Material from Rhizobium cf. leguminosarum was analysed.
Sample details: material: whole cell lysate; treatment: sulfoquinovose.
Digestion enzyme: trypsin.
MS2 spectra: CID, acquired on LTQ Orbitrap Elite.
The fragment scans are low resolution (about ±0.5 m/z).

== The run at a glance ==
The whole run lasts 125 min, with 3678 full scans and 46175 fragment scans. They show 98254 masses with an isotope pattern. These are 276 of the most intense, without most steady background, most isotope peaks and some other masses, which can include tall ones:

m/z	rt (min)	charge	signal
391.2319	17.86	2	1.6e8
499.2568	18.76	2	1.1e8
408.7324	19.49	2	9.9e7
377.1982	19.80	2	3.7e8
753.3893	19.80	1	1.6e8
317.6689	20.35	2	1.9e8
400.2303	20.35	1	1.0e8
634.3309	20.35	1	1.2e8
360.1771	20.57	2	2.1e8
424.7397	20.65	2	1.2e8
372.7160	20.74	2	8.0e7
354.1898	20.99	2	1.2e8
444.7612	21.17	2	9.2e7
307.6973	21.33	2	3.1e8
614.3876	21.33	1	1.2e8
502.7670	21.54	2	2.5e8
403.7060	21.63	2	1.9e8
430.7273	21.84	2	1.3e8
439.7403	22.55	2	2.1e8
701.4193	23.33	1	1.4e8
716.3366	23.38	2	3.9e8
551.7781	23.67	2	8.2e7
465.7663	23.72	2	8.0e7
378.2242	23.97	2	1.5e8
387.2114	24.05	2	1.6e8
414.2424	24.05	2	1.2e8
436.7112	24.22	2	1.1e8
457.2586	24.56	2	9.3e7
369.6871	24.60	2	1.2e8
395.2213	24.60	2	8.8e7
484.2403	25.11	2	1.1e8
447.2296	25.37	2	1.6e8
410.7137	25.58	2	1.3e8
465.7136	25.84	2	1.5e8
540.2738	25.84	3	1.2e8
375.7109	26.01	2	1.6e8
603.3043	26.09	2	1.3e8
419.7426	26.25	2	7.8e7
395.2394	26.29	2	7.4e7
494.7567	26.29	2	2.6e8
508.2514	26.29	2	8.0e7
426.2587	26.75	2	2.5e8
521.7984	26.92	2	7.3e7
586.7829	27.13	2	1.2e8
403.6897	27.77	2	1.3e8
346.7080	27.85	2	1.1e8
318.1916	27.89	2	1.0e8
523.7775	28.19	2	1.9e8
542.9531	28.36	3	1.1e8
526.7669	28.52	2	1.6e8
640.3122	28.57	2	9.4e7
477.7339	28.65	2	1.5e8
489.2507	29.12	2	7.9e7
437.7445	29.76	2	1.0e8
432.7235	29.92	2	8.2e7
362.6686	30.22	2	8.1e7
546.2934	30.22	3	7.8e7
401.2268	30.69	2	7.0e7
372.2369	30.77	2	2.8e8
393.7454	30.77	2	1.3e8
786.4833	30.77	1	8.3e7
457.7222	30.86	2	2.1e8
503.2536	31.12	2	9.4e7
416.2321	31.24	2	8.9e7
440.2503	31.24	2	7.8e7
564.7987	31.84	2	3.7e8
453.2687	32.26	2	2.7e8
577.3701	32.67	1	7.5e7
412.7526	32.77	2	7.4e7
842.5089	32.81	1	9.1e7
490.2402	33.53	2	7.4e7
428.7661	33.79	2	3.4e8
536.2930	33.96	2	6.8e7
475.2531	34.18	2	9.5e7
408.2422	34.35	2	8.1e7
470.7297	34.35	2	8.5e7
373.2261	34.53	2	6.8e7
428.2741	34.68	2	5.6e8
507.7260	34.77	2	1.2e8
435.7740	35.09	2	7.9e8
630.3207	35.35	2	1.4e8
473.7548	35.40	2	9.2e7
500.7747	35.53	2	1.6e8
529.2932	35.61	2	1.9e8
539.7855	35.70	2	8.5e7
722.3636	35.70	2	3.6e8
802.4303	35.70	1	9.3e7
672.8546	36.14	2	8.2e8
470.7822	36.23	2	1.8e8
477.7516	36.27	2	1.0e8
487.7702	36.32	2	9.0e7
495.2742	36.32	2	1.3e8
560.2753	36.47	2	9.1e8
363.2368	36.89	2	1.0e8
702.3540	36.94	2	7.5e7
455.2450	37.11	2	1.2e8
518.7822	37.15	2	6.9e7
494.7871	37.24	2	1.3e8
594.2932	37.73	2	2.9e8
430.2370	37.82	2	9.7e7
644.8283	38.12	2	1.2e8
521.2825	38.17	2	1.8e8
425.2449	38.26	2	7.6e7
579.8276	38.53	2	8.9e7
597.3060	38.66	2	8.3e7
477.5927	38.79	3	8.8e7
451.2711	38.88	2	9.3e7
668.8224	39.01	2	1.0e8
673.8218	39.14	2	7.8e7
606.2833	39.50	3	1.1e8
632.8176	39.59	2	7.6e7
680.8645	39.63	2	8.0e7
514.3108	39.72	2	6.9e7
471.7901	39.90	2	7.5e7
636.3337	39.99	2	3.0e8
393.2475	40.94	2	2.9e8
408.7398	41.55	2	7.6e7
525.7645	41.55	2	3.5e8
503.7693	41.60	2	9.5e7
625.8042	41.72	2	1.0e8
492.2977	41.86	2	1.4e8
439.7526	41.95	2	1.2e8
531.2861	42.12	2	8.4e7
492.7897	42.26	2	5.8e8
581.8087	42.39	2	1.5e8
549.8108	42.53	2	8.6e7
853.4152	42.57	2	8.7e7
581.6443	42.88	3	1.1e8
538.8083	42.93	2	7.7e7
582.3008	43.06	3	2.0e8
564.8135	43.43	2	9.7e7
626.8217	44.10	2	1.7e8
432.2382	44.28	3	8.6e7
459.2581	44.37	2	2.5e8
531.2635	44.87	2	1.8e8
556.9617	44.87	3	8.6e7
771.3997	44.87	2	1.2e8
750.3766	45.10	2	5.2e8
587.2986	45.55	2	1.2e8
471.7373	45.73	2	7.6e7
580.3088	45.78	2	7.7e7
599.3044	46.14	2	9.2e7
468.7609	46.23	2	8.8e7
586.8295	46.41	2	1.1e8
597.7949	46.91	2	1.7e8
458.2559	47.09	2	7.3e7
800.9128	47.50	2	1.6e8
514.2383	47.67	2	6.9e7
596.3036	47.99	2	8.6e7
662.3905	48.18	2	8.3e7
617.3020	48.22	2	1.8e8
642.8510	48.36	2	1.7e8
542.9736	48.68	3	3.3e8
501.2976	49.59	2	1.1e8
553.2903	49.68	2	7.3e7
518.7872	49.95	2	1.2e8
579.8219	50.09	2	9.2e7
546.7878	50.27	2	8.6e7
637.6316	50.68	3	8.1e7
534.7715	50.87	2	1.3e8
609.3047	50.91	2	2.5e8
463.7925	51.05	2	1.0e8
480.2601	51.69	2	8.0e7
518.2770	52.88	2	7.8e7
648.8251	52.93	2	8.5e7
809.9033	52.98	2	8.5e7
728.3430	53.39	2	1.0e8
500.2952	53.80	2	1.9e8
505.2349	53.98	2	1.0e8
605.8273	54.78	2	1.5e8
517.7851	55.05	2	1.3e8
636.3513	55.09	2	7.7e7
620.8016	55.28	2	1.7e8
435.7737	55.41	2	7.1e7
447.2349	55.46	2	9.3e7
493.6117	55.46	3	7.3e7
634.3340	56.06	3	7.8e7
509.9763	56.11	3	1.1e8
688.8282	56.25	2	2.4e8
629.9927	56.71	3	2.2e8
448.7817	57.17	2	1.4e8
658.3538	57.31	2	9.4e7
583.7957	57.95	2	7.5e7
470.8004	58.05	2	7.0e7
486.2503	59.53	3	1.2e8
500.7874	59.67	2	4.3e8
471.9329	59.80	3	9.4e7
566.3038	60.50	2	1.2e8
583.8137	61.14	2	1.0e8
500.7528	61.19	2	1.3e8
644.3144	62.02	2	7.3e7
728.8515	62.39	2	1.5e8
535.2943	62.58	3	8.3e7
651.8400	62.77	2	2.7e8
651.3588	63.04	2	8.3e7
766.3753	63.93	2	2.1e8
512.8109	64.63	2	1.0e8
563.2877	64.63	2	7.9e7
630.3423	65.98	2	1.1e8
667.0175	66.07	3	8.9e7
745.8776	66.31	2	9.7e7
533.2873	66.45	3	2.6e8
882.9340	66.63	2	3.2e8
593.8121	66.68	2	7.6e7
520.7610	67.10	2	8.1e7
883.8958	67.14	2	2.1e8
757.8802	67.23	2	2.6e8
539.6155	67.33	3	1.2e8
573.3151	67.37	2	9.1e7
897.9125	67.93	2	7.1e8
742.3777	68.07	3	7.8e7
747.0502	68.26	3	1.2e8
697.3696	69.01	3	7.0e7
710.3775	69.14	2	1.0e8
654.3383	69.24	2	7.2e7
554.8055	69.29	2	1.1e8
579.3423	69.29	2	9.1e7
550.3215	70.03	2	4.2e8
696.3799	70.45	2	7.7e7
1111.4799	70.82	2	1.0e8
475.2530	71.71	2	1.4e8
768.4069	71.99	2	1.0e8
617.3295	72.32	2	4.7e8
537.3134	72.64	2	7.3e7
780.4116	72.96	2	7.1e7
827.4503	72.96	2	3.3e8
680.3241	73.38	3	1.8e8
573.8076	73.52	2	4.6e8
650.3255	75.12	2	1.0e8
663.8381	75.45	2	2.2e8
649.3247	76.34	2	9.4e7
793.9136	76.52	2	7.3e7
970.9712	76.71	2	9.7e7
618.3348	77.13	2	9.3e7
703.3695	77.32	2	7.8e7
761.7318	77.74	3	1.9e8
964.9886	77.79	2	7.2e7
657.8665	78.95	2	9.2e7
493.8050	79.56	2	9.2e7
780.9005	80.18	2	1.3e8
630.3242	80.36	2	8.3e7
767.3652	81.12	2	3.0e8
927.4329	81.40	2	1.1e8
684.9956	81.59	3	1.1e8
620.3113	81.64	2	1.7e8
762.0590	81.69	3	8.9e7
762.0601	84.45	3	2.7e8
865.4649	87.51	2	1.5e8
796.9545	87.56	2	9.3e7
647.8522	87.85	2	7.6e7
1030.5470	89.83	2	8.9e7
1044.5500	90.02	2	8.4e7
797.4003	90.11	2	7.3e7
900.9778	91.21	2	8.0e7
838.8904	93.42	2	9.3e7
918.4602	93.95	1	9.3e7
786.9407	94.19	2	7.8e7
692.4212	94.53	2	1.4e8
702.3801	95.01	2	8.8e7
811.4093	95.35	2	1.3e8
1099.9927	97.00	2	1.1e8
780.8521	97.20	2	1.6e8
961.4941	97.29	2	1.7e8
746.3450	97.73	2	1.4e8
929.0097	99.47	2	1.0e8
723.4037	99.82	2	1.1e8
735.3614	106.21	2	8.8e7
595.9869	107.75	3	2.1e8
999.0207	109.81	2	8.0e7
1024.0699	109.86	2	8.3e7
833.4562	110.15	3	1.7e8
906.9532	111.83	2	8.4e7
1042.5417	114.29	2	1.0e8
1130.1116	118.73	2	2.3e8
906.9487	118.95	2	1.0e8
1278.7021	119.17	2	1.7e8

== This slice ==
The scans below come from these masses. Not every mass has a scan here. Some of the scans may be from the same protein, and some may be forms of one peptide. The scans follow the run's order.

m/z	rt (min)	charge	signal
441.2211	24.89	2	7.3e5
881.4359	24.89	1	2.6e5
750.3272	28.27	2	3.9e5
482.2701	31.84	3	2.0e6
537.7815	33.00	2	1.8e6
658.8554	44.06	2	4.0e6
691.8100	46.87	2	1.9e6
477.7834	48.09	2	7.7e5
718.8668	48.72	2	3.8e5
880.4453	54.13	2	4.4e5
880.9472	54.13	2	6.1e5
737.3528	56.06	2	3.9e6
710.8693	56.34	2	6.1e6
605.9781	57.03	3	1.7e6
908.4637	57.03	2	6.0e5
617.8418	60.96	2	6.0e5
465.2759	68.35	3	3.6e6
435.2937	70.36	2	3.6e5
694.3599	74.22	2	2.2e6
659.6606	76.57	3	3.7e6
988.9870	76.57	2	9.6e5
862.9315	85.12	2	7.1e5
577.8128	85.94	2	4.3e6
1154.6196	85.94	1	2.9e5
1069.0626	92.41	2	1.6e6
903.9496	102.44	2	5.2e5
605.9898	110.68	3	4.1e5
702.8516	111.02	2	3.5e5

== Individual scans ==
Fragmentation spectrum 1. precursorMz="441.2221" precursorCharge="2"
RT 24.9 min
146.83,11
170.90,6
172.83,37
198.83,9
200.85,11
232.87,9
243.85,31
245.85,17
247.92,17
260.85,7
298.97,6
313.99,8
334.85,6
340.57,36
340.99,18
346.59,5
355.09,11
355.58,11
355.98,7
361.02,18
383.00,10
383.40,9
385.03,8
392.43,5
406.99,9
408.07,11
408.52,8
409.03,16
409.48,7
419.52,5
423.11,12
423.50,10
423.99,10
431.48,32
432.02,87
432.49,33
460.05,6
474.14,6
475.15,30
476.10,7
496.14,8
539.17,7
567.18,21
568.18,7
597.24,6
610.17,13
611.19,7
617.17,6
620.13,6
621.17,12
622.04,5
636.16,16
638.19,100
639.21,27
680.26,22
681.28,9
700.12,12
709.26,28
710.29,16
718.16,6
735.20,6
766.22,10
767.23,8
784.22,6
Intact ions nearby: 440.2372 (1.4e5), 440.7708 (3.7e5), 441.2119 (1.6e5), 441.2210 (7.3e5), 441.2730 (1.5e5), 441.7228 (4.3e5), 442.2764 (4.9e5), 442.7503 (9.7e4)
Peptide candidates: {"DGAYNITK": "firm, 99%"}
Protein: Homoserine kinase (thrB, A0A154I8Y3, Rhizobium leguminosarum)
Peak assignments: 638.19 is y5, 432.02 is parent-H2O²⁺, 172.83 is b2, 243.85 is b3, 475.15 is y4, 709.26 is y6, 639.21 is y5 M+1, 361.02 is y3, 247.92 is y2, 710.29 is y6 M+1, 621.17 is y5-NH3, 355.09 is y6²⁺, 146.83 is y1, 766.22 is y7, 406.99 is b4, 476.10 is y4 M+1, 735.20 is b7, 718.16 is b7-NH3, 620.13 is y5-H2O, 617.17 is b6-NH3, 622.04 is y5-NH3 M+1

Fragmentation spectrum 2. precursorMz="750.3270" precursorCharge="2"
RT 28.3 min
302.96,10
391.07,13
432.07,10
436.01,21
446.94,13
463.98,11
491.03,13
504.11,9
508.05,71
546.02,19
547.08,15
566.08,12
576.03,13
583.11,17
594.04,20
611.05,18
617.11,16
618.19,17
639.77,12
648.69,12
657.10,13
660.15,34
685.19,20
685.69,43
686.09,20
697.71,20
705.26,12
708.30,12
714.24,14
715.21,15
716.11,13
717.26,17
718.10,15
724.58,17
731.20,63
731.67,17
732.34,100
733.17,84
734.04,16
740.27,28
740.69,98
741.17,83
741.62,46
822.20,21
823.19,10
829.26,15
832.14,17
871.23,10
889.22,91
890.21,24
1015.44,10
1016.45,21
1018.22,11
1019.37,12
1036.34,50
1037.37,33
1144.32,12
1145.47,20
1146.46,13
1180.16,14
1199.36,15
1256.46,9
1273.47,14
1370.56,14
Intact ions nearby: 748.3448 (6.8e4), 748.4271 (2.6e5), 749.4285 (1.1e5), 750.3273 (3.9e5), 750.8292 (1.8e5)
Peptide candidates: {"GENYFGTANNEQR": "firm, 99%"}
Protein: Beta-D-glucoside glucohydrolase (A4U53_07210, A0A179BCX5, Rhizobium leguminosarum)
Peak assignments: 889.22 is y8, 741.17 is parent-H2O²⁺, 731.20 is y6, 1036.34 is y9, 660.15 is y5, 1037.37 is y9 M+1, 890.21 is y8 M+1, 822.20 is b8-H2O, 436.01 is a4, 594.04 is b5-NH3, 546.02 is y4, 611.05 is b5, 832.14 is y7, 583.11 is a5, 1199.36 is y10, 714.24 is y6-NH3, 446.94 is b4-NH3, 1019.37 is y9-NH3, 463.98 is b4, 871.23 is y8-H2O, 302.96 is y2, 432.07 is y3

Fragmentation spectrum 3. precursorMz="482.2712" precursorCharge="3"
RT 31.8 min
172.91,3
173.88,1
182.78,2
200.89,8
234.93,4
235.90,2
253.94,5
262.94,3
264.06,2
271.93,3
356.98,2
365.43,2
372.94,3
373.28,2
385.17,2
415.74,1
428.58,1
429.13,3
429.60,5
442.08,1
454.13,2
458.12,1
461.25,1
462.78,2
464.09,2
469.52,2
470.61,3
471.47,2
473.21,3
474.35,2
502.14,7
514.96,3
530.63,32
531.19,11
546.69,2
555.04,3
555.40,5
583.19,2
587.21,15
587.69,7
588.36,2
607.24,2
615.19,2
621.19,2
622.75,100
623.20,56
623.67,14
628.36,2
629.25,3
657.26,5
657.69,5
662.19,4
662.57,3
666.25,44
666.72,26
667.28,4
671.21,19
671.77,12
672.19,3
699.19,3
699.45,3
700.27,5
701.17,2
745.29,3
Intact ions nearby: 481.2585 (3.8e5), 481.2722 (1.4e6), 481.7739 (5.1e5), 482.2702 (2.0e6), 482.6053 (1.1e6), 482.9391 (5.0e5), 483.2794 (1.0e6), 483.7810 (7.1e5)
Peptide candidates: {"LSALGGSELNEVKK": "speculative, 30%", "LSAIGGSELNEVKK": "speculative, 30%", "LSALGGSEINEVKK": "speculative, 30%"}
I/L variants: identical fragment masses.
Protein: Tyrosine--tRNA ligase (tyrS, A0A179BTA0, Rhizobium leguminosarum)
Peak assignments (top candidate): 622.75 is y12²⁺, 666.25 is y13²⁺, 530.63 is y10²⁺, 587.21 is y11²⁺

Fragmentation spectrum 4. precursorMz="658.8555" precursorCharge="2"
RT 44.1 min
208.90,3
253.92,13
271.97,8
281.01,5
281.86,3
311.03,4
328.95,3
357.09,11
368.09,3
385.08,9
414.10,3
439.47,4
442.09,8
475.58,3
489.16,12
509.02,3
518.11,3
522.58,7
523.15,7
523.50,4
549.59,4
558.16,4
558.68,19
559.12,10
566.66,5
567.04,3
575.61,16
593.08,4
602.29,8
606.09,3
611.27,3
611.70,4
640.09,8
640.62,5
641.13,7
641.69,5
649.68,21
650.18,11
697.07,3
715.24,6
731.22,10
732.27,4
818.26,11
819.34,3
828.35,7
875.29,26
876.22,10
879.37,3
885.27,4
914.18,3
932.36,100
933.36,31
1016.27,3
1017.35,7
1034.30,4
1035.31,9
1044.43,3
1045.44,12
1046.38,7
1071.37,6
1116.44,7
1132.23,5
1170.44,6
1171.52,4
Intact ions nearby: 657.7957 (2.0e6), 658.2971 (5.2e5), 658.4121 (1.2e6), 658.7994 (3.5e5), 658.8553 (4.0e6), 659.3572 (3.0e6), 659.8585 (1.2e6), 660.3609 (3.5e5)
Peptide candidates: {"LSALGGSELNEVK": "speculative, 35%", "LSAIGGSELNEVK": "speculative, 30%", "LSALGGSEINEVK": "speculative, 30%"}
I/L variants: identical fragment masses.
Protein: Tyrosine--tRNA ligase (tyrS, A0A179BTA0, Rhizobium leguminosarum)
Peak assignments (top candidate): 932.36 is y9, 933.36 is y9 M+1, 875.29 is y8, 649.68 is parent-H2O²⁺, 558.68 is y11²⁺, 253.92 is b3-H2O, 489.16 is y4, 1045.44 is y10, 357.09 is a4 or y3-H2O, 818.26 is y7, 876.22 is y8 M+1, 731.22 is y6, 385.08 is b4, 442.09 is b5, 271.97 is b3, 523.15 is y10²⁺, 828.35 is b9, 1046.38 is y10 M+1, 1116.44 is y11, 715.24 is b8, 1071.37 is b11, 1170.44 is b12, 1171.52 is b12 M+1, 732.27 is y6 M+1, 558.16 is a7, 414.10 is a5, 819.34 is y7 M+1

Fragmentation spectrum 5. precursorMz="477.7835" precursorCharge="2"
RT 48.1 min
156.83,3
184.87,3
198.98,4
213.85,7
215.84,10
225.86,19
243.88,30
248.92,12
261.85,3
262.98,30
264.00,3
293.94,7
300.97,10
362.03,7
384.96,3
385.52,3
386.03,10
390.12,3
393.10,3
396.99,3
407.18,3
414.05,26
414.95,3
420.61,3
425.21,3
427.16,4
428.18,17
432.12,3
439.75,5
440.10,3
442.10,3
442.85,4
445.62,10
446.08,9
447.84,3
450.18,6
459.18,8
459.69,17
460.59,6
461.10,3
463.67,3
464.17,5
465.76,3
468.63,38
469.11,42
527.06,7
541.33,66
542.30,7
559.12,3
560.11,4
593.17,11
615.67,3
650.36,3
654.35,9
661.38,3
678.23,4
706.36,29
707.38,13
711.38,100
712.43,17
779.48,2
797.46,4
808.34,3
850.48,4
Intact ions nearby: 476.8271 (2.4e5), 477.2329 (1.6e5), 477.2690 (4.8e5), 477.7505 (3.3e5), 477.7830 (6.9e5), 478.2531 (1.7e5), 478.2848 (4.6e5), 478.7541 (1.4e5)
Peptide candidates: {"NEGILPLAK": "firm, 99%"}
Protein: a variant or close relative of Beta-D-glucoside glucohydrolase (A4U53_07210, A0A179BCX5, Rhizobium leguminosarum)
Peak assignments: 711.38 is y7, 541.33 is y5, 469.11 is parent-H2O²⁺, 243.88 is b2, 414.05 is b4, 225.86 is b2-H2O, 428.18 is y4, 712.43 is y7 M+1, 215.84 is a2, 300.97 is b3, 654.35 is y6, 542.30 is y5 M+1, 396.99 is b4-NH3, 420.61 is y8²⁺, 414.95 is b4 M+1, 808.34 is b8

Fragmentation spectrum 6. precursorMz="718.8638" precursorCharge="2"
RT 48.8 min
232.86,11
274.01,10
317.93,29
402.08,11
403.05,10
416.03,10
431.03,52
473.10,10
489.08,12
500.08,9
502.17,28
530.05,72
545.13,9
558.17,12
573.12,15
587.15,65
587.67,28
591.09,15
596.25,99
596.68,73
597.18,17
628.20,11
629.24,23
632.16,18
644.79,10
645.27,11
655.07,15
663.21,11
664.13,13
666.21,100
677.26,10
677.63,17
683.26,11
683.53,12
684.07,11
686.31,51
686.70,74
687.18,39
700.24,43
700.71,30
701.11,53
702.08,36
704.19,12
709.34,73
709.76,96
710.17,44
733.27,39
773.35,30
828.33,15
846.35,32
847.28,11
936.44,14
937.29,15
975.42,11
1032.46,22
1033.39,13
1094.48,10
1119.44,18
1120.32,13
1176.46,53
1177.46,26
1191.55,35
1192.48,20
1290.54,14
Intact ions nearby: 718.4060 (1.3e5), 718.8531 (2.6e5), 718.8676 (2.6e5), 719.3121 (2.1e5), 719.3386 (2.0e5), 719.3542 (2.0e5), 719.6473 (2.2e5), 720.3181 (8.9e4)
Peptide candidates: {"M(+15.99)IGSGEITTDGVIK": "good, 90%"}
Protein: Tyrosine--tRNA ligase (tyrS, A0A179BTA0, Rhizobium leguminosarum)
Peak assignments: 709.76 is parent-H2O²⁺, 1176.46 is y12, 733.27 is y7, 846.35 is y8, 317.93 is b3, 1032.46 is y10, 632.16 is y6, 1119.44 is y11, 828.33 is y8-H2O, 591.09 is b6, 573.12 is b6-H2O, 1290.54 is b13, 1120.32 is y11 M+1, 1033.39 is y10 M+1, 704.19 is b7, 975.42 is y9, 847.28 is y8 M+1, 645.27 is y13²⁺, 416.03 is y4

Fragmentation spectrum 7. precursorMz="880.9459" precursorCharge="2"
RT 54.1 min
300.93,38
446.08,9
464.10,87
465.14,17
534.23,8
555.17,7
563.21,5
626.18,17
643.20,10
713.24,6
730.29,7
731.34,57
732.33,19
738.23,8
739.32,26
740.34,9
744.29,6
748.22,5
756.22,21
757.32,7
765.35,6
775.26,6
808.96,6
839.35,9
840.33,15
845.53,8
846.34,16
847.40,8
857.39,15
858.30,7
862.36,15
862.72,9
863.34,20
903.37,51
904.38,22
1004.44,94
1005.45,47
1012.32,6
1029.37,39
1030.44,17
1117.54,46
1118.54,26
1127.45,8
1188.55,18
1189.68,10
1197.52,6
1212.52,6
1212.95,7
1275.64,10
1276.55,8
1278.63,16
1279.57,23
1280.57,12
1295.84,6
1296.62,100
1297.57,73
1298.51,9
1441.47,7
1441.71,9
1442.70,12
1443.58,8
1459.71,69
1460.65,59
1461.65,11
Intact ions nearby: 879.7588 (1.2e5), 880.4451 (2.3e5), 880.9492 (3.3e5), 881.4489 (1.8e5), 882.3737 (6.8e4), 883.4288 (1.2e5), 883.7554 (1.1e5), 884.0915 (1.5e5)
Peptide candidates: {"ALADNSAITGDPAVYPGK at M+1": "firm, 99%"}
Protein: Beta-D-glucoside glucohydrolase (A4U53_07210, A0A179BCX5, Rhizobium leguminosarum)
Peak assignments: 1296.62 is b14, 1004.44 is y10, 464.10 is y4, 1297.57 is b14 M+1, 1459.71 is b15, 1460.65 is b15 M+1, 731.34 is y7, 903.37 is y9, 1005.45 is y10 M+1, 1117.54 is y11, 1029.37 is b11, 300.93 is y3, 1118.54 is y11 M+1, 739.32 is b8-NH3, 1279.57 is b14-NH3, 904.38 is y9 M+1, 756.22 is b8, 732.33 is y7 M+1, 1188.55 is y12, 465.14 is y4 M+1, 626.18 is b7-NH3, 1030.44 is b11 M+1, 846.34 is y8, 1278.63 is b14-H2O, 857.39 is b9, 840.33 is b9-NH3, 1280.57 is b14-NH3 M+1, 1442.70 is b15-NH3, 1189.68 is y12 M+1, 1275.64 is y13, 643.20 is b7, 839.35 is b9-H2O, 1441.71 is b15-H2O, 740.34 is b8-NH3 M+1, 446.08 is y4-H2O, 1443.58 is b15-NH3 M+1, 738.23 is b8-H2O, 1276.55 is y13 M+1, 847.40 is y8 M+1, 757.32 is b8 M+1, 858.30 is b9 M+1, 555.17 is b6-NH3, 1197.52 is b13, 1012.32 is b11-NH3, 713.24 is y7-H2O, 563.21 is y5

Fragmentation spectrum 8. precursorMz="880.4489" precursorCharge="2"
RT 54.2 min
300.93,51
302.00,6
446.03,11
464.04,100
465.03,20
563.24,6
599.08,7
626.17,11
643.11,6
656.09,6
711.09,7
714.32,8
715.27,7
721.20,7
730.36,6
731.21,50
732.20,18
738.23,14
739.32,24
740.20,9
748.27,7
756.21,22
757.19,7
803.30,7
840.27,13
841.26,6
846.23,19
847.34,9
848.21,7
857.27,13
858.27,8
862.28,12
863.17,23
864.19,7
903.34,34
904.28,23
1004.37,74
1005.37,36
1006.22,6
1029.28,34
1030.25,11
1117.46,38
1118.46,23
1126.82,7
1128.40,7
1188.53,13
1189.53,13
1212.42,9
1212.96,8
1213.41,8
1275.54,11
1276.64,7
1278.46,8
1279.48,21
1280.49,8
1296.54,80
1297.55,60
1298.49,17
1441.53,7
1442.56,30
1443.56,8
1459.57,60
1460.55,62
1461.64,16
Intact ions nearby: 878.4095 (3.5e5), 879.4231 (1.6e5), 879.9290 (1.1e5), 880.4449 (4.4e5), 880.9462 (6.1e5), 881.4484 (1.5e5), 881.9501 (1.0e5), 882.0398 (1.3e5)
Peptide candidates: {"ALADNSAITGDPAVYPGK": "firm, 99%"}
Protein: Beta-D-glucoside glucohydrolase (A4U53_07210, A0A179BCX5, Rhizobium leguminosarum)
Peak assignments: 464.04 is y4, 1296.54 is b14, 1004.37 is y10, 1460.55 is b15 M+1, 1459.57 is b15, 1297.55 is b14 M+1, 300.93 is y3, 731.21 is y7, 1117.46 is y11, 1005.37 is y10 M+1, 1029.28 is b11, 903.34 is y9, 1442.56 is b15-NH3, 739.32 is b8-NH3, 1118.46 is y11 M+1, 904.28 is y9 M+1, 756.21 is b8, 1279.48 is b14-NH3, 465.03 is y4 M+1, 846.23 is y8, 732.20 is y7 M+1, 738.23 is b8-H2O, 857.27 is b9, 840.27 is b9-NH3, 1188.53 is y12, 1030.25 is b11 M+1, 626.17 is b7-NH3, 1275.54 is y13, 446.03 is y4-H2O, 740.20 is b8-NH3 M+1, 847.34 is y8 M+1, 858.27 is b9 M+1, 1443.56 is b15-NH3 M+1, 714.32 is y7-NH3, 1280.49 is b14-NH3 M+1, 1278.46 is b14-H2O, 757.19 is b8 M+1, 1441.53 is b15-H2O, 1276.64 is y13 M+1, 841.26 is b9-NH3 M+1, 643.11 is b7, 563.24 is y5

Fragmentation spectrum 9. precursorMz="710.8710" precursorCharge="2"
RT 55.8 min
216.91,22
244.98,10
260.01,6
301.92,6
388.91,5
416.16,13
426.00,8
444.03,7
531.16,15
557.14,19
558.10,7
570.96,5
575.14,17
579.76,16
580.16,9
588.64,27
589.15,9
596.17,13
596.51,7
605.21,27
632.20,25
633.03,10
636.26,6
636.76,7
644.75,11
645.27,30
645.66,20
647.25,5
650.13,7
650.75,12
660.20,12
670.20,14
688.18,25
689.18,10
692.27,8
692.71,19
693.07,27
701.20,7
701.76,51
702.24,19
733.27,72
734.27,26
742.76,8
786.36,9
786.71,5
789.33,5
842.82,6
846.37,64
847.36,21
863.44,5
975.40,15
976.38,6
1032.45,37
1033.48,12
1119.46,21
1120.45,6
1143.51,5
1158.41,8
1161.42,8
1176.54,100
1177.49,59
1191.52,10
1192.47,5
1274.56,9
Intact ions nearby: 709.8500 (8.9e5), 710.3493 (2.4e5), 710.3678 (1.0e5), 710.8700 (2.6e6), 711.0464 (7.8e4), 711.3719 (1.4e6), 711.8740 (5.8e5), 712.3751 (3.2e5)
Compared with scan 6, the neutral mass is about 15.99 Da lighter. Shared peaks include scan 6's y6, y7, y8, y9, y10, y11, y12 and y13²⁺. Shifted by that mass: scan 6's b3 to 301.92, b6 to 575.14, b7 to 688.18, b13 to 1274.56.
Peptide candidates: {"MIGSGEITTDGVIK": "firm, 99%"}
Protein: Tyrosine--tRNA ligase (tyrS, A0A179BTA0, Rhizobium leguminosarum)
Peak assignments: 1176.54 is y12, 733.27 is y7, 846.37 is y8, 1177.49 is y12 M+1, 701.76 is parent-H2O²⁺, 1032.45 is y10, 645.27 is y13²⁺, 588.64 is y12²⁺, 734.27 is y7 M+1, 632.20 is y6, 688.18 is b7, 216.91 is a2, 847.36 is y8 M+1, 1119.46 is y11, 557.14 is b6-H2O, 575.14 is b6, 975.40 is y9, 531.16 is y5, 670.20 is b7-H2O, 416.16 is y4, 1033.48 is y10 M+1, 660.20 is a7, 244.98 is b2, 633.03 is y6 M+1, 689.18 is b7 M+1, 1274.56 is b13, 1161.42 is b12, 636.26 is y13-H2O²⁺, 301.92 is b3, 260.01 is y2, 976.38 is y9 M+1, 1120.45 is y11 M+1, 1143.51 is b12-H2O, 789.33 is b8, 388.91 is b4

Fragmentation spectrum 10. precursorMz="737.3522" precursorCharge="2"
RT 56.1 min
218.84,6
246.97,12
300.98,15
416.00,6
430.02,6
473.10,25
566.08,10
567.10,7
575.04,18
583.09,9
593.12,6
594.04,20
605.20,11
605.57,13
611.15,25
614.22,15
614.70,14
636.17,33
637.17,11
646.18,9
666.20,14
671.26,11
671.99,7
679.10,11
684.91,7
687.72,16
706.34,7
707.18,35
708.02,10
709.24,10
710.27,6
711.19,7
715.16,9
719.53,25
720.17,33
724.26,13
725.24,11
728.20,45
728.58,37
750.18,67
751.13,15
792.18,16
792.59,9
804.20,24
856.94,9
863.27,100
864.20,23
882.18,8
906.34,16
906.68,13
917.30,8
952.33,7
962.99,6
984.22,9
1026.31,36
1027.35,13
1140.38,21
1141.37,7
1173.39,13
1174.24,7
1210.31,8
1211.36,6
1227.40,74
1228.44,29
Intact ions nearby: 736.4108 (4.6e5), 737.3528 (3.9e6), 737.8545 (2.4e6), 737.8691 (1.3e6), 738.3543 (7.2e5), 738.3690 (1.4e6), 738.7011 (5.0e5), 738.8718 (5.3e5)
Peptide candidates: {"VFSNYLNYGDGPK": "firm, 99%"}
Protein: Tyrosine--tRNA ligase (tyrS, A0A179BTA0, Rhizobium leguminosarum)
Peak assignments: 863.27 is y8, 1227.40 is y11, 750.18 is y7, 728.20 is parent-H2O²⁺, 1026.31 is y9, 707.18 is b6-NH3, 636.17 is y6, 1228.44 is y11 M+1, 611.15 is b5, 473.10 is y5, 864.20 is y8 M+1, 1140.38 is y10, 594.04 is b5-NH3, 687.72 is y12²⁺, 300.98 is y3, 614.22 is y11²⁺, 751.13 is y7 M+1, 724.26 is b6, 1173.39 is b10, 1027.35 is y9 M+1, 246.97 is b2, 637.17 is y6 M+1, 708.02 is b6-NH3 M+1, 984.22 is b8-NH3, 583.09 is a5, 1210.31 is y11-NH3, 1141.37 is y10 M+1, 1174.24 is b10 M+1, 706.34 is b6-H2O, 593.12 is b5-H2O, 430.02 is b4-H2O, 416.00 is y4, 1211.36 is y11-NH3 M+1

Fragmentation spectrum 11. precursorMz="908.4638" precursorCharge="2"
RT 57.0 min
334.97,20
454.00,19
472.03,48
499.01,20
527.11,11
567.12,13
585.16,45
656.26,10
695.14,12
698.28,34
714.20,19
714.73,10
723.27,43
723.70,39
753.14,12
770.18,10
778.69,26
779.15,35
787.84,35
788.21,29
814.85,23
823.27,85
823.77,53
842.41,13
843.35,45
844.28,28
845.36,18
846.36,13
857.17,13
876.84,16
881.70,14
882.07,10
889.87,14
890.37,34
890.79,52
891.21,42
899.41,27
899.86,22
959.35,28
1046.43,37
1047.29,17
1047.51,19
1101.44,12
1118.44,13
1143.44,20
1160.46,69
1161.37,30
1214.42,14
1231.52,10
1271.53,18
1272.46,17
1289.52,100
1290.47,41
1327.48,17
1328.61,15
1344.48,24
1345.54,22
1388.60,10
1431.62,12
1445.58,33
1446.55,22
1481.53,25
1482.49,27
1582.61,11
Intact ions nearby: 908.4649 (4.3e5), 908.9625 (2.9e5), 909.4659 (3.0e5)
Peptide candidates: {"GIAEGVENSNFLLHTSK": "firm, 99%"}
Protein: Homoserine kinase (thrB, A0A154I8Y3, Rhizobium leguminosarum)
Peak assignments: 1289.52 is y11, 823.27 is y15²⁺, 1160.46 is y10, 472.03 is y4, 585.16 is y5, 723.27 is y13²⁺, 1290.47 is y11 M+1, 1046.43 is y9, 787.84 is y14²⁺, 698.28 is y6, 1445.58 is y13, 1161.37 is y10 M+1, 959.35 is y8, 1482.49 is b14 M+1, 899.41 is parent-H2O²⁺, 1481.53 is b14, 1344.48 is b13, 1345.54 is b13 M+1, 1446.55 is y13 M+1, 334.97 is y3, 1143.44 is y10-NH3, 845.36 is y7, 1271.53 is y11-H2O, 1327.48 is b13-NH3, 1047.29 is y9 M+1, 1328.61 is b13-NH3 M+1, 1214.42 is b12-NH3, 1118.44 is b11, 857.17 is b9, 567.12 is y5-H2O, 1101.44 is b11-NH3, 753.14 is b8-NH3, 1582.61 is b15, 527.11 is b6, 1231.52 is b12, 1388.60 is y12, 656.26 is b7, 770.18 is b8

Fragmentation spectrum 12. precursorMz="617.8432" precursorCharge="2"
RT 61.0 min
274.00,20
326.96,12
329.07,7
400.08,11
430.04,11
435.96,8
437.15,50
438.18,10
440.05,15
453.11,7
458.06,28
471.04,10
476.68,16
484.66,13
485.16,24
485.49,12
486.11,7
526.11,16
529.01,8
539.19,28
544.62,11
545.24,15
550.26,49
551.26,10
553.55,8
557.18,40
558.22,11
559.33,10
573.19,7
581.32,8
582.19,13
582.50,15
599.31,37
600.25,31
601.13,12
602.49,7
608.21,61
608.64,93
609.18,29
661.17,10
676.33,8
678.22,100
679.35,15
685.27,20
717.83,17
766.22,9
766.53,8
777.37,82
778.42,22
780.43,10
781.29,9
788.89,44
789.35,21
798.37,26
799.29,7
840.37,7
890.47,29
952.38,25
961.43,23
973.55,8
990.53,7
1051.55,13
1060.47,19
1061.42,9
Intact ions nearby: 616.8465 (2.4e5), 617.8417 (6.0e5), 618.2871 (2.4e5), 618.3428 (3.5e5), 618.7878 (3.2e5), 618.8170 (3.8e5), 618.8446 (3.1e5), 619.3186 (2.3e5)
Peptide candidates: {"AGSELVQLYVR": "firm, 99%"}
Protein: Beta-D-glucoside glucohydrolase (A4U53_07210, A0A179BCX5, Rhizobium leguminosarum)
Peak assignments: 678.22 is y5, 608.64 is parent-H2O²⁺, 777.37 is y6, 437.15 is y3, 550.26 is y4, 557.18 is b6, 890.47 is y7, 539.19 is b6-H2O, 458.06 is b5, 798.37 is b8, 961.43 is b9, 778.42 is y6 M+1, 274.00 is y2, 685.27 is b7, 1060.47 is b10, 679.35 is y5 M+1, 440.05 is b5-H2O, 582.50 is y10²⁺, 326.96 is b4-H2O, 558.22 is b6 M+1, 438.18 is y3 M+1, 551.26 is y4 M+1, 780.43 is b8-H2O, 1061.42 is b10 M+1, 573.19 is y10-H2O²⁺, 799.29 is b8 M+1

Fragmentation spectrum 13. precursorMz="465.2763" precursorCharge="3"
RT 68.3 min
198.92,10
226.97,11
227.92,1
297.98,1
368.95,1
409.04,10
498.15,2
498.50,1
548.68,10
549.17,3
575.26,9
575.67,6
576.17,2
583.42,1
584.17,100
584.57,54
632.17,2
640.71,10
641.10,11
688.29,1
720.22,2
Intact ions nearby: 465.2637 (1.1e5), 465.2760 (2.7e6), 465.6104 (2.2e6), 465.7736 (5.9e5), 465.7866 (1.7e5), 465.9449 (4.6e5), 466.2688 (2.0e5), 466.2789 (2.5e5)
Peptide candidates: {"ILATEVTAILHGR": "tentative, 45%", "LLATEVTAILHGR": "tentative, 45%"}
I/L variants: identical fragment masses.
Protein: Tyrosine--tRNA ligase (tyrS, A0A179BTA0, Rhizobium leguminosarum)
Peak assignments (top candidate): 584.17 is y11²⁺, 226.97 is b2, 641.10 is y12²⁺, 548.68 is y10²⁺, 198.92 is a2, 575.26 is y11-H2O²⁺, 498.15 is y9²⁺

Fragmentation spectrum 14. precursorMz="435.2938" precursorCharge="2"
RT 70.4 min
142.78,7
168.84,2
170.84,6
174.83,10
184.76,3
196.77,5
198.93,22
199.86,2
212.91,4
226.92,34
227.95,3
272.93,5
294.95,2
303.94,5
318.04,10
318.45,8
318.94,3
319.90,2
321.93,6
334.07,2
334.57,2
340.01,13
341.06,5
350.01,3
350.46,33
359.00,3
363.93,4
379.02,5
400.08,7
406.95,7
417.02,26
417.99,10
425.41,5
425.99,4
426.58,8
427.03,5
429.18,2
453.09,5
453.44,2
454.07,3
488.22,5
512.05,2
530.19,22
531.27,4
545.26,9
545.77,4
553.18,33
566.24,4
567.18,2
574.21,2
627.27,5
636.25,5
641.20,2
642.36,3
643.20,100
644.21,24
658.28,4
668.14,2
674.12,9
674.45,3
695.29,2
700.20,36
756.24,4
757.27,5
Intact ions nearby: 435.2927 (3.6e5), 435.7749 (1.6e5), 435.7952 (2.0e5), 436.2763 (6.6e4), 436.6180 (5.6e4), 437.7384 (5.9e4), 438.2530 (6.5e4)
Peptide candidates: {"ILLLLER": "good, 95%", "IIILLER": "speculative, 5%"}
I/L variants: identical fragment masses.
Protein: Beta-D-glucoside glucohydrolase (A4U53_07210, A0A179BCX5, Rhizobium leguminosarum)
Peak assignments (top candidate): 643.20 is y5, 226.92 is b2, 417.02 is y3, 644.21 is y5 M+1, 198.93 is a2, 530.19 is y4, 340.01 is b3, 417.99 is y3 M+1, 174.83 is y1, 303.94 is y2, 453.09 is b4, 531.27 is y4 M+1, 756.24 is y6, 566.24 is b5, 695.29 is b6

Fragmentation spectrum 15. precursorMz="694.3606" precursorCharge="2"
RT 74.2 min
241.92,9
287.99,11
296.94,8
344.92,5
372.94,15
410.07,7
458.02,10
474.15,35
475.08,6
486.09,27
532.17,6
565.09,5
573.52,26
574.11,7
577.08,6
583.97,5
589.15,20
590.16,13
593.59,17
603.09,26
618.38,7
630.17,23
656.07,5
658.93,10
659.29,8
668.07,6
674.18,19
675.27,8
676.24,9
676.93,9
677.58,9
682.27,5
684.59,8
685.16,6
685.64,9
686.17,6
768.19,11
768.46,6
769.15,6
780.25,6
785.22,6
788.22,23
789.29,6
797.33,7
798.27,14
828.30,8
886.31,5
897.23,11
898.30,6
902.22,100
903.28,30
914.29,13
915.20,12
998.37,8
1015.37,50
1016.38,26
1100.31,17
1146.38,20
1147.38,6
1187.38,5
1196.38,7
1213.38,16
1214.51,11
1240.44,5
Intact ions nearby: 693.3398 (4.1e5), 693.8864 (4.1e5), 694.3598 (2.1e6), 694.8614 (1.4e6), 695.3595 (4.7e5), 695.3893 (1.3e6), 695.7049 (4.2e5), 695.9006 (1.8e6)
Peptide candidates: {"GALMINNAEWLR": "firm, 99%"}
Protein: a variant or close relative of Tyrosine--tRNA ligase (tyrS, A0A179BTA0, Rhizobium leguminosarum)
Peak assignments: 902.22 is y7, 1015.37 is y8, 474.15 is y3, 903.28 is y7 M+1, 486.09 is b5, 603.09 is y4, 573.52 is y9²⁺, 1016.38 is y8 M+1, 788.22 is y6, 630.17 is y10²⁺, 1146.38 is y9, 674.18 is y5, 1100.31 is b10, 1213.38 is b11, 372.94 is b4, 914.29 is b9, 1214.51 is b11 M+1, 287.99 is y2, 897.23 is b9-NH3, 768.19 is b8-NH3, 458.02 is a5, 241.92 is b3, 998.37 is y8-NH3, 675.27 is y5 M+1, 1196.38 is b11-NH3, 475.08 is y3 M+1, 898.30 is b9-NH3 M+1, 685.16 is parent-H2O²⁺, 789.29 is y6 M+1, 1147.38 is y9 M+1, 785.22 is b8, 886.31 is a9, 344.92 is a4

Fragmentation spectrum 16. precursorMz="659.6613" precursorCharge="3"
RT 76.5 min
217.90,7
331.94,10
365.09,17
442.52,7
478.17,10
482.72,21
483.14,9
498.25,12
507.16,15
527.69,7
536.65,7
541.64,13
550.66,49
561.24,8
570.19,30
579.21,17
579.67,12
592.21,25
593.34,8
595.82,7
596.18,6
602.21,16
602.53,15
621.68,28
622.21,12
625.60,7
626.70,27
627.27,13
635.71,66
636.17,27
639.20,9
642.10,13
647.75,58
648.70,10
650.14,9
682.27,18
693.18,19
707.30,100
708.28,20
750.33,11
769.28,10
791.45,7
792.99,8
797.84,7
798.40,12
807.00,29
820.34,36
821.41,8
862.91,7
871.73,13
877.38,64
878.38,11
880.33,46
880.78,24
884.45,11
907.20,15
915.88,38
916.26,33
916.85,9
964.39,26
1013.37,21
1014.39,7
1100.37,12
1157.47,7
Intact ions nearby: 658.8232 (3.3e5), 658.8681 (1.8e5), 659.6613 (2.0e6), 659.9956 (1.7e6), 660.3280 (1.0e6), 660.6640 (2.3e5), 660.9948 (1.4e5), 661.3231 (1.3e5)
Peptide candidates: {"GFIHQVSDESGLDNLFAK": "firm, 99%"}
Protein: a variant or close relative of Tyrosine--tRNA ligase (tyrS, A0A179BTA0, Rhizobium leguminosarum)
Peak assignments: 707.30 is y6, 635.71 is b12²⁺, 877.38 is y8, 550.66 is b10²⁺, 880.33 is b16²⁺, 915.88 is b17²⁺, 820.34 is y7, 570.19 is b11-H2O²⁺, 807.00 is b15²⁺, 626.70 is b12-H2O²⁺, 964.39 is y9, 592.21 is y5, 1013.37 is b9, 482.72 is y9²⁺, 708.28 is y6 M+1, 693.18 is b13²⁺, 682.27 is b6, 365.09 is y3, 579.21 is b11²⁺, 507.16 is b9²⁺, 541.64 is b10-H2O²⁺, 498.25 is b9-H2O²⁺, 1100.37 is b10, 884.45 is b8, 878.38 is y8 M+1, 750.33 is b14²⁺, 769.28 is b7, 478.17 is y4, 639.20 is y12-H2O²⁺, 821.41 is y7 M+1, 593.34 is y5 M+1, 797.84 is b15-H2O²⁺, 1157.47 is b11, 1014.39 is b9 M+1, 595.82 is y11-H2O²⁺, 442.52 is b8²⁺

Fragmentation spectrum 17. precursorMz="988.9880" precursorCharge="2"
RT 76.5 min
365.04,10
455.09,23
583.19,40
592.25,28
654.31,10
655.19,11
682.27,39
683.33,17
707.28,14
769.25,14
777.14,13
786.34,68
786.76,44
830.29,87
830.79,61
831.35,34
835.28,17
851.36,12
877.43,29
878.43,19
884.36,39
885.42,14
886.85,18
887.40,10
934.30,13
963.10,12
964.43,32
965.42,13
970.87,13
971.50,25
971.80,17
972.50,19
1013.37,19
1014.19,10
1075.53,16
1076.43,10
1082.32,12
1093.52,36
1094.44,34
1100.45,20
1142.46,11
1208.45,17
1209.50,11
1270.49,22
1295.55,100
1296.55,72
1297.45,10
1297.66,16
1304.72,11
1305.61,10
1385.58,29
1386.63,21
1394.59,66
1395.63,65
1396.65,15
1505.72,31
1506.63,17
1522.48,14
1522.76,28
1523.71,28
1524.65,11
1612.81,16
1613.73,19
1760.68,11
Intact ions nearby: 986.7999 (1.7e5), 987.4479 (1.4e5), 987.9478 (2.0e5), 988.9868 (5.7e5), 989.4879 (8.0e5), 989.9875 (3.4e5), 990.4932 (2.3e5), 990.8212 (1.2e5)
The same neutral mass as scan 16, in a different charge state and at about the same time. Shared peaks include that scan's b8, b9, b10, y3, y5, y6, y8 and y9.
Peptide candidates: {"GFIHQVSDESGLDNLFAK": "firm, 99%"}
Protein: a variant or close relative of Tyrosine--tRNA ligase (tyrS, A0A179BTA0, Rhizobium leguminosarum)
Peak assignments: 1295.55 is y12, 830.29 is y15²⁺, 1296.55 is y12 M+1, 1394.59 is y13, 1395.63 is y13 M+1, 583.19 is b5, 884.36 is b8, 682.27 is b6, 1093.52 is y10, 964.43 is y9, 877.43 is y8, 1385.58 is b13, 592.25 is y5, 1523.71 is y14 M+1, 1522.76 is y14, 455.09 is b4, 1270.49 is b12, 1386.63 is b13 M+1, 1100.45 is b10, 1613.73 is b15 M+1, 1013.37 is b9, 878.43 is y8 M+1, 886.85 is y16²⁺, 1208.45 is y11, 683.33 is b6 M+1, 1612.81 is b15, 1075.53 is y10-H2O, 885.42 is b8 M+1, 707.28 is y6, 769.25 is b7, 965.42 is y9 M+1, 1082.32 is b10-H2O, 1209.50 is y11 M+1, 654.31 is a6, 365.04 is y3, 1014.19 is b9 M+1

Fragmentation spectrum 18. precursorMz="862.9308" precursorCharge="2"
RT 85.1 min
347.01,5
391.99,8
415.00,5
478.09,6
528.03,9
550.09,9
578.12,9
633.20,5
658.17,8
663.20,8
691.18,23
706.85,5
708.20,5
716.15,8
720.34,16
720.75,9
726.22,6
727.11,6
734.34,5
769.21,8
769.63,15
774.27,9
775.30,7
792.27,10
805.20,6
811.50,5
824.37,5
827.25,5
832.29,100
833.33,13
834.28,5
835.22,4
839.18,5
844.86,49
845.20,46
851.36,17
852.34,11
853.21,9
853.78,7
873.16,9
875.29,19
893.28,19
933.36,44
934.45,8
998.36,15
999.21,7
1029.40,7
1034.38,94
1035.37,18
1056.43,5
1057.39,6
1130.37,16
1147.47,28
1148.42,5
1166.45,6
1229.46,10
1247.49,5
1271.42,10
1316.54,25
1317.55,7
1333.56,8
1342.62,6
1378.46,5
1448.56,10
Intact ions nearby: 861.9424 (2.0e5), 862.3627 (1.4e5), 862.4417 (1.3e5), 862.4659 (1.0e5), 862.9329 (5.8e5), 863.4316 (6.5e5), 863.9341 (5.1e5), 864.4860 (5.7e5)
Peptide candidates: {"LYDWLTTPEGAMVTK": "firm, 99%"}
Protein: Homoserine kinase (thrB, A0A154I8Y3, Rhizobium leguminosarum)
Peak assignments: 832.29 is y8, 1034.38 is y10, 933.36 is y9, 1147.47 is y11, 1316.54 is y12-NH3, 691.18 is b5, 893.28 is b7, 875.29 is b7-H2O, 1035.37 is y10 M+1, 1130.37 is y11-NH3, 833.33 is y8 M+1, 1448.56 is y13, 1229.46 is b11-H2O, 792.27 is b6, 550.09 is a4, 578.12 is b4, 774.27 is b6-H2O, 934.45 is y9 M+1, 391.99 is b3, 1333.56 is y12, 658.17 is y12-H2O²⁺, 663.20 is a5, 1317.55 is y12-NH3 M+1, 853.78 is parent-H2O²⁺, 478.09 is y4, 347.01 is y3, 1378.46 is b12, 1247.49 is b11

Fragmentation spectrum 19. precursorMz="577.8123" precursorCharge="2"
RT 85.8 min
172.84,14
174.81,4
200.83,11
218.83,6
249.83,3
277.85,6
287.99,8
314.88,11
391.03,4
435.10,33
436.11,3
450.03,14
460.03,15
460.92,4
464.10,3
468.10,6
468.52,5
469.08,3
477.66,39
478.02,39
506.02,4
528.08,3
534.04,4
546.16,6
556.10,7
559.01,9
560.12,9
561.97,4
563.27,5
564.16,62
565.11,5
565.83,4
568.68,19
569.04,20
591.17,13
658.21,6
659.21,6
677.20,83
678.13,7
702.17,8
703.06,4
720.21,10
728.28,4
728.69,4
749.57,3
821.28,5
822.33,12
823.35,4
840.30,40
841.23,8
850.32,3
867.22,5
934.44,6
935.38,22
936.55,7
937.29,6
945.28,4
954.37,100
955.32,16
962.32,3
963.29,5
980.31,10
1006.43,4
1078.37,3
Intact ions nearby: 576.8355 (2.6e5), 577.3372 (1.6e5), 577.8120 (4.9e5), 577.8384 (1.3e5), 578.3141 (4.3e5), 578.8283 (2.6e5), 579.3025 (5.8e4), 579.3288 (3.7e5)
Peptide candidates: {"SLNYLEFLR": "firm, 99%"}
Protein: Tyrosine--tRNA ligase (tyrS, A0A179BTA0, Rhizobium leguminosarum)
Peak assignments: 954.37 is y7, 677.20 is y5, 564.16 is y4, 840.30 is y6, 478.02 is b4, 477.66 is y7²⁺, 435.10 is y3, 568.68 is parent-H2O²⁺, 955.32 is y7 M+1, 460.03 is b4-H2O, 172.84 is a2, 450.03 is a4, 591.17 is b5, 822.33 is y6-H2O, 200.83 is b2, 314.88 is b3, 980.31 is b8, 720.21 is b6, 841.23 is y6 M+1, 287.99 is y2, 702.17 is b6-H2O, 678.13 is y5 M+1, 937.29 is y7-NH3, 546.16 is y4-H2O, 659.21 is y5-H2O, 867.22 is b7, 565.11 is y4 M+1, 963.29 is b8-NH3, 460.92 is b4-H2O M+1, 174.81 is y1, 962.32 is b8-H2O, 850.32 is b7-NH3, 436.11 is y3 M+1

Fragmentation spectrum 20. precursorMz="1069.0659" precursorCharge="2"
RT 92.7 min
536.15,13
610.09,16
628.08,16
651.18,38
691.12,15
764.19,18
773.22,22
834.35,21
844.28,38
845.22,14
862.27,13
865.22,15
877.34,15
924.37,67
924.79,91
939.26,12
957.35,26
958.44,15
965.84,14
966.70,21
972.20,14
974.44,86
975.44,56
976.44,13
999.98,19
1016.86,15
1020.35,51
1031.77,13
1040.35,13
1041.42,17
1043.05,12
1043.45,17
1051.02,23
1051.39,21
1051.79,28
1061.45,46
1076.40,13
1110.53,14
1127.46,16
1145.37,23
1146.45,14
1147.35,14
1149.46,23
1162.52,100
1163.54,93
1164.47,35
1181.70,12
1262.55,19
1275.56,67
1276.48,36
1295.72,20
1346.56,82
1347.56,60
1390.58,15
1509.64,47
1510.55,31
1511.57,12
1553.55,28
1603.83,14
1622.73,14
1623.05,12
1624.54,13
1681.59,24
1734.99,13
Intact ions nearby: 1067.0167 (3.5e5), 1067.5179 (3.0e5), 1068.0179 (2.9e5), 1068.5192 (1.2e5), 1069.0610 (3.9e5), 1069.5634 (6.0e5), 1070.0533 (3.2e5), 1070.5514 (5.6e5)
Peptide candidates: {"MGTPQLYALTSPLLTTSSGAK": "firm, 99%"}
Protein: Tyrosine--tRNA ligase (tyrS, A0A179BTA0, Rhizobium leguminosarum)
Peak assignments: 1162.52 is y12, 924.79 is y18²⁺, 974.44 is y10, 1346.56 is y14, 1275.56 is y13, 1347.56 is y14 M+1, 1509.64 is y15, 1061.45 is y11, 651.18 is y7, 844.28 is b8-H2O, 1276.48 is y13 M+1, 1510.55 is y15 M+1, 957.35 is b9-H2O, 1145.37 is b11-H2O, 773.22 is b7-H2O, 834.35 is a8, 764.19 is y8, 1043.45 is y11-H2O, 610.09 is b6-H2O, 628.08 is b6, 877.34 is y9, 1622.73 is y16, 862.27 is b8, 1076.40 is b10

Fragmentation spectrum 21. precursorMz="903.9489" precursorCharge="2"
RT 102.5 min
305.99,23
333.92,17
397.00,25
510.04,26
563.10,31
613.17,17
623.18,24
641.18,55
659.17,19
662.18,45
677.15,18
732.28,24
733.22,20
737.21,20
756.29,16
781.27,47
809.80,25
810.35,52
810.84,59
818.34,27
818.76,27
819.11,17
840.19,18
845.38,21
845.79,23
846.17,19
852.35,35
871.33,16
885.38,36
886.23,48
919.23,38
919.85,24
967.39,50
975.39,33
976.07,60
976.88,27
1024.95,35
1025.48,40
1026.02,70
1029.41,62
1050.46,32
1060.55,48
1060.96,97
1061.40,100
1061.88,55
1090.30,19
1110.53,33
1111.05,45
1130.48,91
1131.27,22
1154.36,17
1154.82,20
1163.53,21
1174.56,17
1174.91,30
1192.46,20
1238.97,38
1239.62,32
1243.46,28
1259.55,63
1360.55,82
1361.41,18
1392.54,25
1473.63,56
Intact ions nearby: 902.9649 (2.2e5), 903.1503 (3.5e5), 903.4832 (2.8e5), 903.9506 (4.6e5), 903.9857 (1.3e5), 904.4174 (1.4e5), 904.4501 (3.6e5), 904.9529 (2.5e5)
Peptide candidates: {"WFLTEYDAGTLLSYK": "firm, 99%"}
Protein: Homoserine kinase (thrB, A0A154I8Y3, Rhizobium leguminosarum)
Peak assignments: 1130.48 is y10, 1360.55 is y12, 1259.55 is y11, 810.84 is y14²⁺, 1473.63 is y13, 967.39 is y9, 781.27 is y7, 852.35 is y8, 510.04 is y4, 397.00 is y3, 1392.54 is b12-H2O, 623.18 is y5, 305.99 is a2, 737.21 is y13²⁺, 659.17 is b5-H2O, 1361.41 is y12 M+1, 840.19 is b6, 677.15 is b5, 333.92 is b2

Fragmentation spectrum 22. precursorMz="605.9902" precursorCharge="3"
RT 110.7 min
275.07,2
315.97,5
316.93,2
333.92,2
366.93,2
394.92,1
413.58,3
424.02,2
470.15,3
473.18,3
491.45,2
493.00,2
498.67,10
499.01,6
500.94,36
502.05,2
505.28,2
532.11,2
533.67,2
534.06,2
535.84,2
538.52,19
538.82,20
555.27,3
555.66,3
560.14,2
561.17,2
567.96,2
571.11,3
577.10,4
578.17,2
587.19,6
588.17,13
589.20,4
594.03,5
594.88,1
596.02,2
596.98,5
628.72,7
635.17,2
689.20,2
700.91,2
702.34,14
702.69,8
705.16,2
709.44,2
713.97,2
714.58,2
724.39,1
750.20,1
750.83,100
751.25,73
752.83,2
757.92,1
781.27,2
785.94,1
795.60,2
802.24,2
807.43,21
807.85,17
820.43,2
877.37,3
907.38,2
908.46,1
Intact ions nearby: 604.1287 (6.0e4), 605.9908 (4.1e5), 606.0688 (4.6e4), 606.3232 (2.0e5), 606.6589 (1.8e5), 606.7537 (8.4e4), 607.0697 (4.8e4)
Peptide candidates: {"SDLPFFLGLMQHLAAR": "firm, 99%"}
Protein: Homoserine kinase (thrB, A0A154I8Y3, Rhizobium leguminosarum)
Peak assignments: 751.25 is y13²⁺, 500.94 is y13³⁺, 807.43 is y14²⁺, 538.82 is y14³⁺, 702.34 is y12²⁺, 498.67 is y9²⁺, 315.97 is b3, 555.27 is y10²⁺, 877.37 is b8

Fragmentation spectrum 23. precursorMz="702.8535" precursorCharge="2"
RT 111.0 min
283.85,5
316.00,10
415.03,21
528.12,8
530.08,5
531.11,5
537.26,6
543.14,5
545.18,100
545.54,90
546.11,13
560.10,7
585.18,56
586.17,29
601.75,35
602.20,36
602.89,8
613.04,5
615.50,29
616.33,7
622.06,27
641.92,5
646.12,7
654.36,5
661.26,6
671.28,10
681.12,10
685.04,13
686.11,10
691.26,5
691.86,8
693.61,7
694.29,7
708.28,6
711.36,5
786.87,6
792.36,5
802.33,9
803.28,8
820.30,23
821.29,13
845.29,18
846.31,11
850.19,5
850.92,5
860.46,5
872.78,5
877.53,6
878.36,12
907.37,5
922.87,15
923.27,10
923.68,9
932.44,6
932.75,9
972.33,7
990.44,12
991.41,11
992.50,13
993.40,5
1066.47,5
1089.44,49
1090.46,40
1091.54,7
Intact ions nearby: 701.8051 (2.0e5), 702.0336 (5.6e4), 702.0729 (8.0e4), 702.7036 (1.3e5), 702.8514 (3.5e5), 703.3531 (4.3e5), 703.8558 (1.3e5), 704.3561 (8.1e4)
Compared with scan 22, this peptide measures about 411.26 Da lighter. The peaks in common include that scan's b3. Shifted by that mass, divided by the ion's charge: scan 22's y13²⁺ to 545.18 (y9²⁺ here), y14²⁺ to 602.20 (y10²⁺ here).
Peptide candidates: {"SDLPFFLGLMQH": "firm, 99%"}
Protein: Homoserine kinase (thrB, A0A154I8Y3, Rhizobium leguminosarum)
Peak assignments: 545.18 is y9²⁺, 585.18 is y5, 1089.44 is y9, 1090.46 is y9 M+1, 602.20 is y10²⁺, 820.30 is b7, 415.03 is y3, 845.29 is y7, 821.29 is b7 M+1, 992.50 is y8, 990.44 is b9, 846.31 is y7 M+1, 316.00 is b3, 802.33 is b7-H2O, 528.12 is y4, 972.33 is b9-H2O, 560.10 is b5, 993.40 is y8 M+1, 543.14 is b5-NH3, 792.36 is a7

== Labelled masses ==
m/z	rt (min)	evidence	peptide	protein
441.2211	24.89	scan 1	DGAYNITK	thrB
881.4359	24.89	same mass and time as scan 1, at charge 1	DGAYNITK	thrB
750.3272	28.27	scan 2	GENYFGTANNEQR	Beta-D-glucoside glucohydrolase (A0A179BCX5)
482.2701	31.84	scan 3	LSALGGSELNEVKK (I or L uncertain)	tyrS
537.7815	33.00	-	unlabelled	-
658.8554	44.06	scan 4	LSALGGSELNEVK (I or L uncertain)	tyrS
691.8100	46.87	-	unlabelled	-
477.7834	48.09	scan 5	NEGILPLAK	a variant or close relative of Beta-D-glucoside glucohydrolase (A0A179BCX5)
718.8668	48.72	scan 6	M(+15.99)IGSGEITTDGVIK	tyrS
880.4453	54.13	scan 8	ALADNSAITGDPAVYPGK	Beta-D-glucoside glucohydrolase (A0A179BCX5)
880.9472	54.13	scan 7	ALADNSAITGDPAVYPGK at M+1	Beta-D-glucoside glucohydrolase (A0A179BCX5)
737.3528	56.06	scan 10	VFSNYLNYGDGPK	tyrS
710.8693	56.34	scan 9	MIGSGEITTDGVIK	tyrS
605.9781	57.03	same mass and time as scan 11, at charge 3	GIAEGVENSNFLLHTSK	thrB
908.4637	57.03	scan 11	GIAEGVENSNFLLHTSK	thrB
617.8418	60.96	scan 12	AGSELVQLYVR	Beta-D-glucoside glucohydrolase (A0A179BCX5)
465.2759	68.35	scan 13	ILATEVTAILHGR (I or L uncertain)	tyrS
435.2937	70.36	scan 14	ILLLLER	Beta-D-glucoside glucohydrolase (A0A179BCX5)
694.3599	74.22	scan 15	GALMINNAEWLR	a variant or close relative of tyrS
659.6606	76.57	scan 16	GFIHQVSDESGLDNLFAK	a variant or close relative of tyrS
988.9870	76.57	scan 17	GFIHQVSDESGLDNLFAK	a variant or close relative of tyrS
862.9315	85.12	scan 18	LYDWLTTPEGAMVTK	thrB
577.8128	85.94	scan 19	SLNYLEFLR	tyrS
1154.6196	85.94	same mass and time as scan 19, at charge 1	SLNYLEFLR	tyrS
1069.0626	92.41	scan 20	MGTPQLYALTSPLLTTSSGAK	tyrS
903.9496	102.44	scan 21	WFLTEYDAGTLLSYK	thrB
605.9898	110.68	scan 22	SDLPFFLGLMQHLAAR	thrB
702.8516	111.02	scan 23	SDLPFFLGLMQH	thrB

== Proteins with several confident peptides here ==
- Scans 1, 11, 18, 21, 22 and 23: 6 peptides of Homoserine kinase (thrB, A0A154I8Y3, Rhizobium leguminosarum). These scans cover residues 14-45, 60-75, 236-243 and 281-295 of its 321 residues.
- Scans 2, 5, 7, 8, 12 and 14: 5 peptides of Beta-D-glucoside glucohydrolase (A4U53_07210, A0A179BCX5, Rhizobium leguminosarum) or of its close relatives.
- Scans 3, 4, 6, 9, 10, 13, 15, 16, 17, 19 and 20: 9 peptides of Tyrosine--tRNA ligase (tyrS, A0A179BTA0, Rhizobium leguminosarum) or of its close relatives.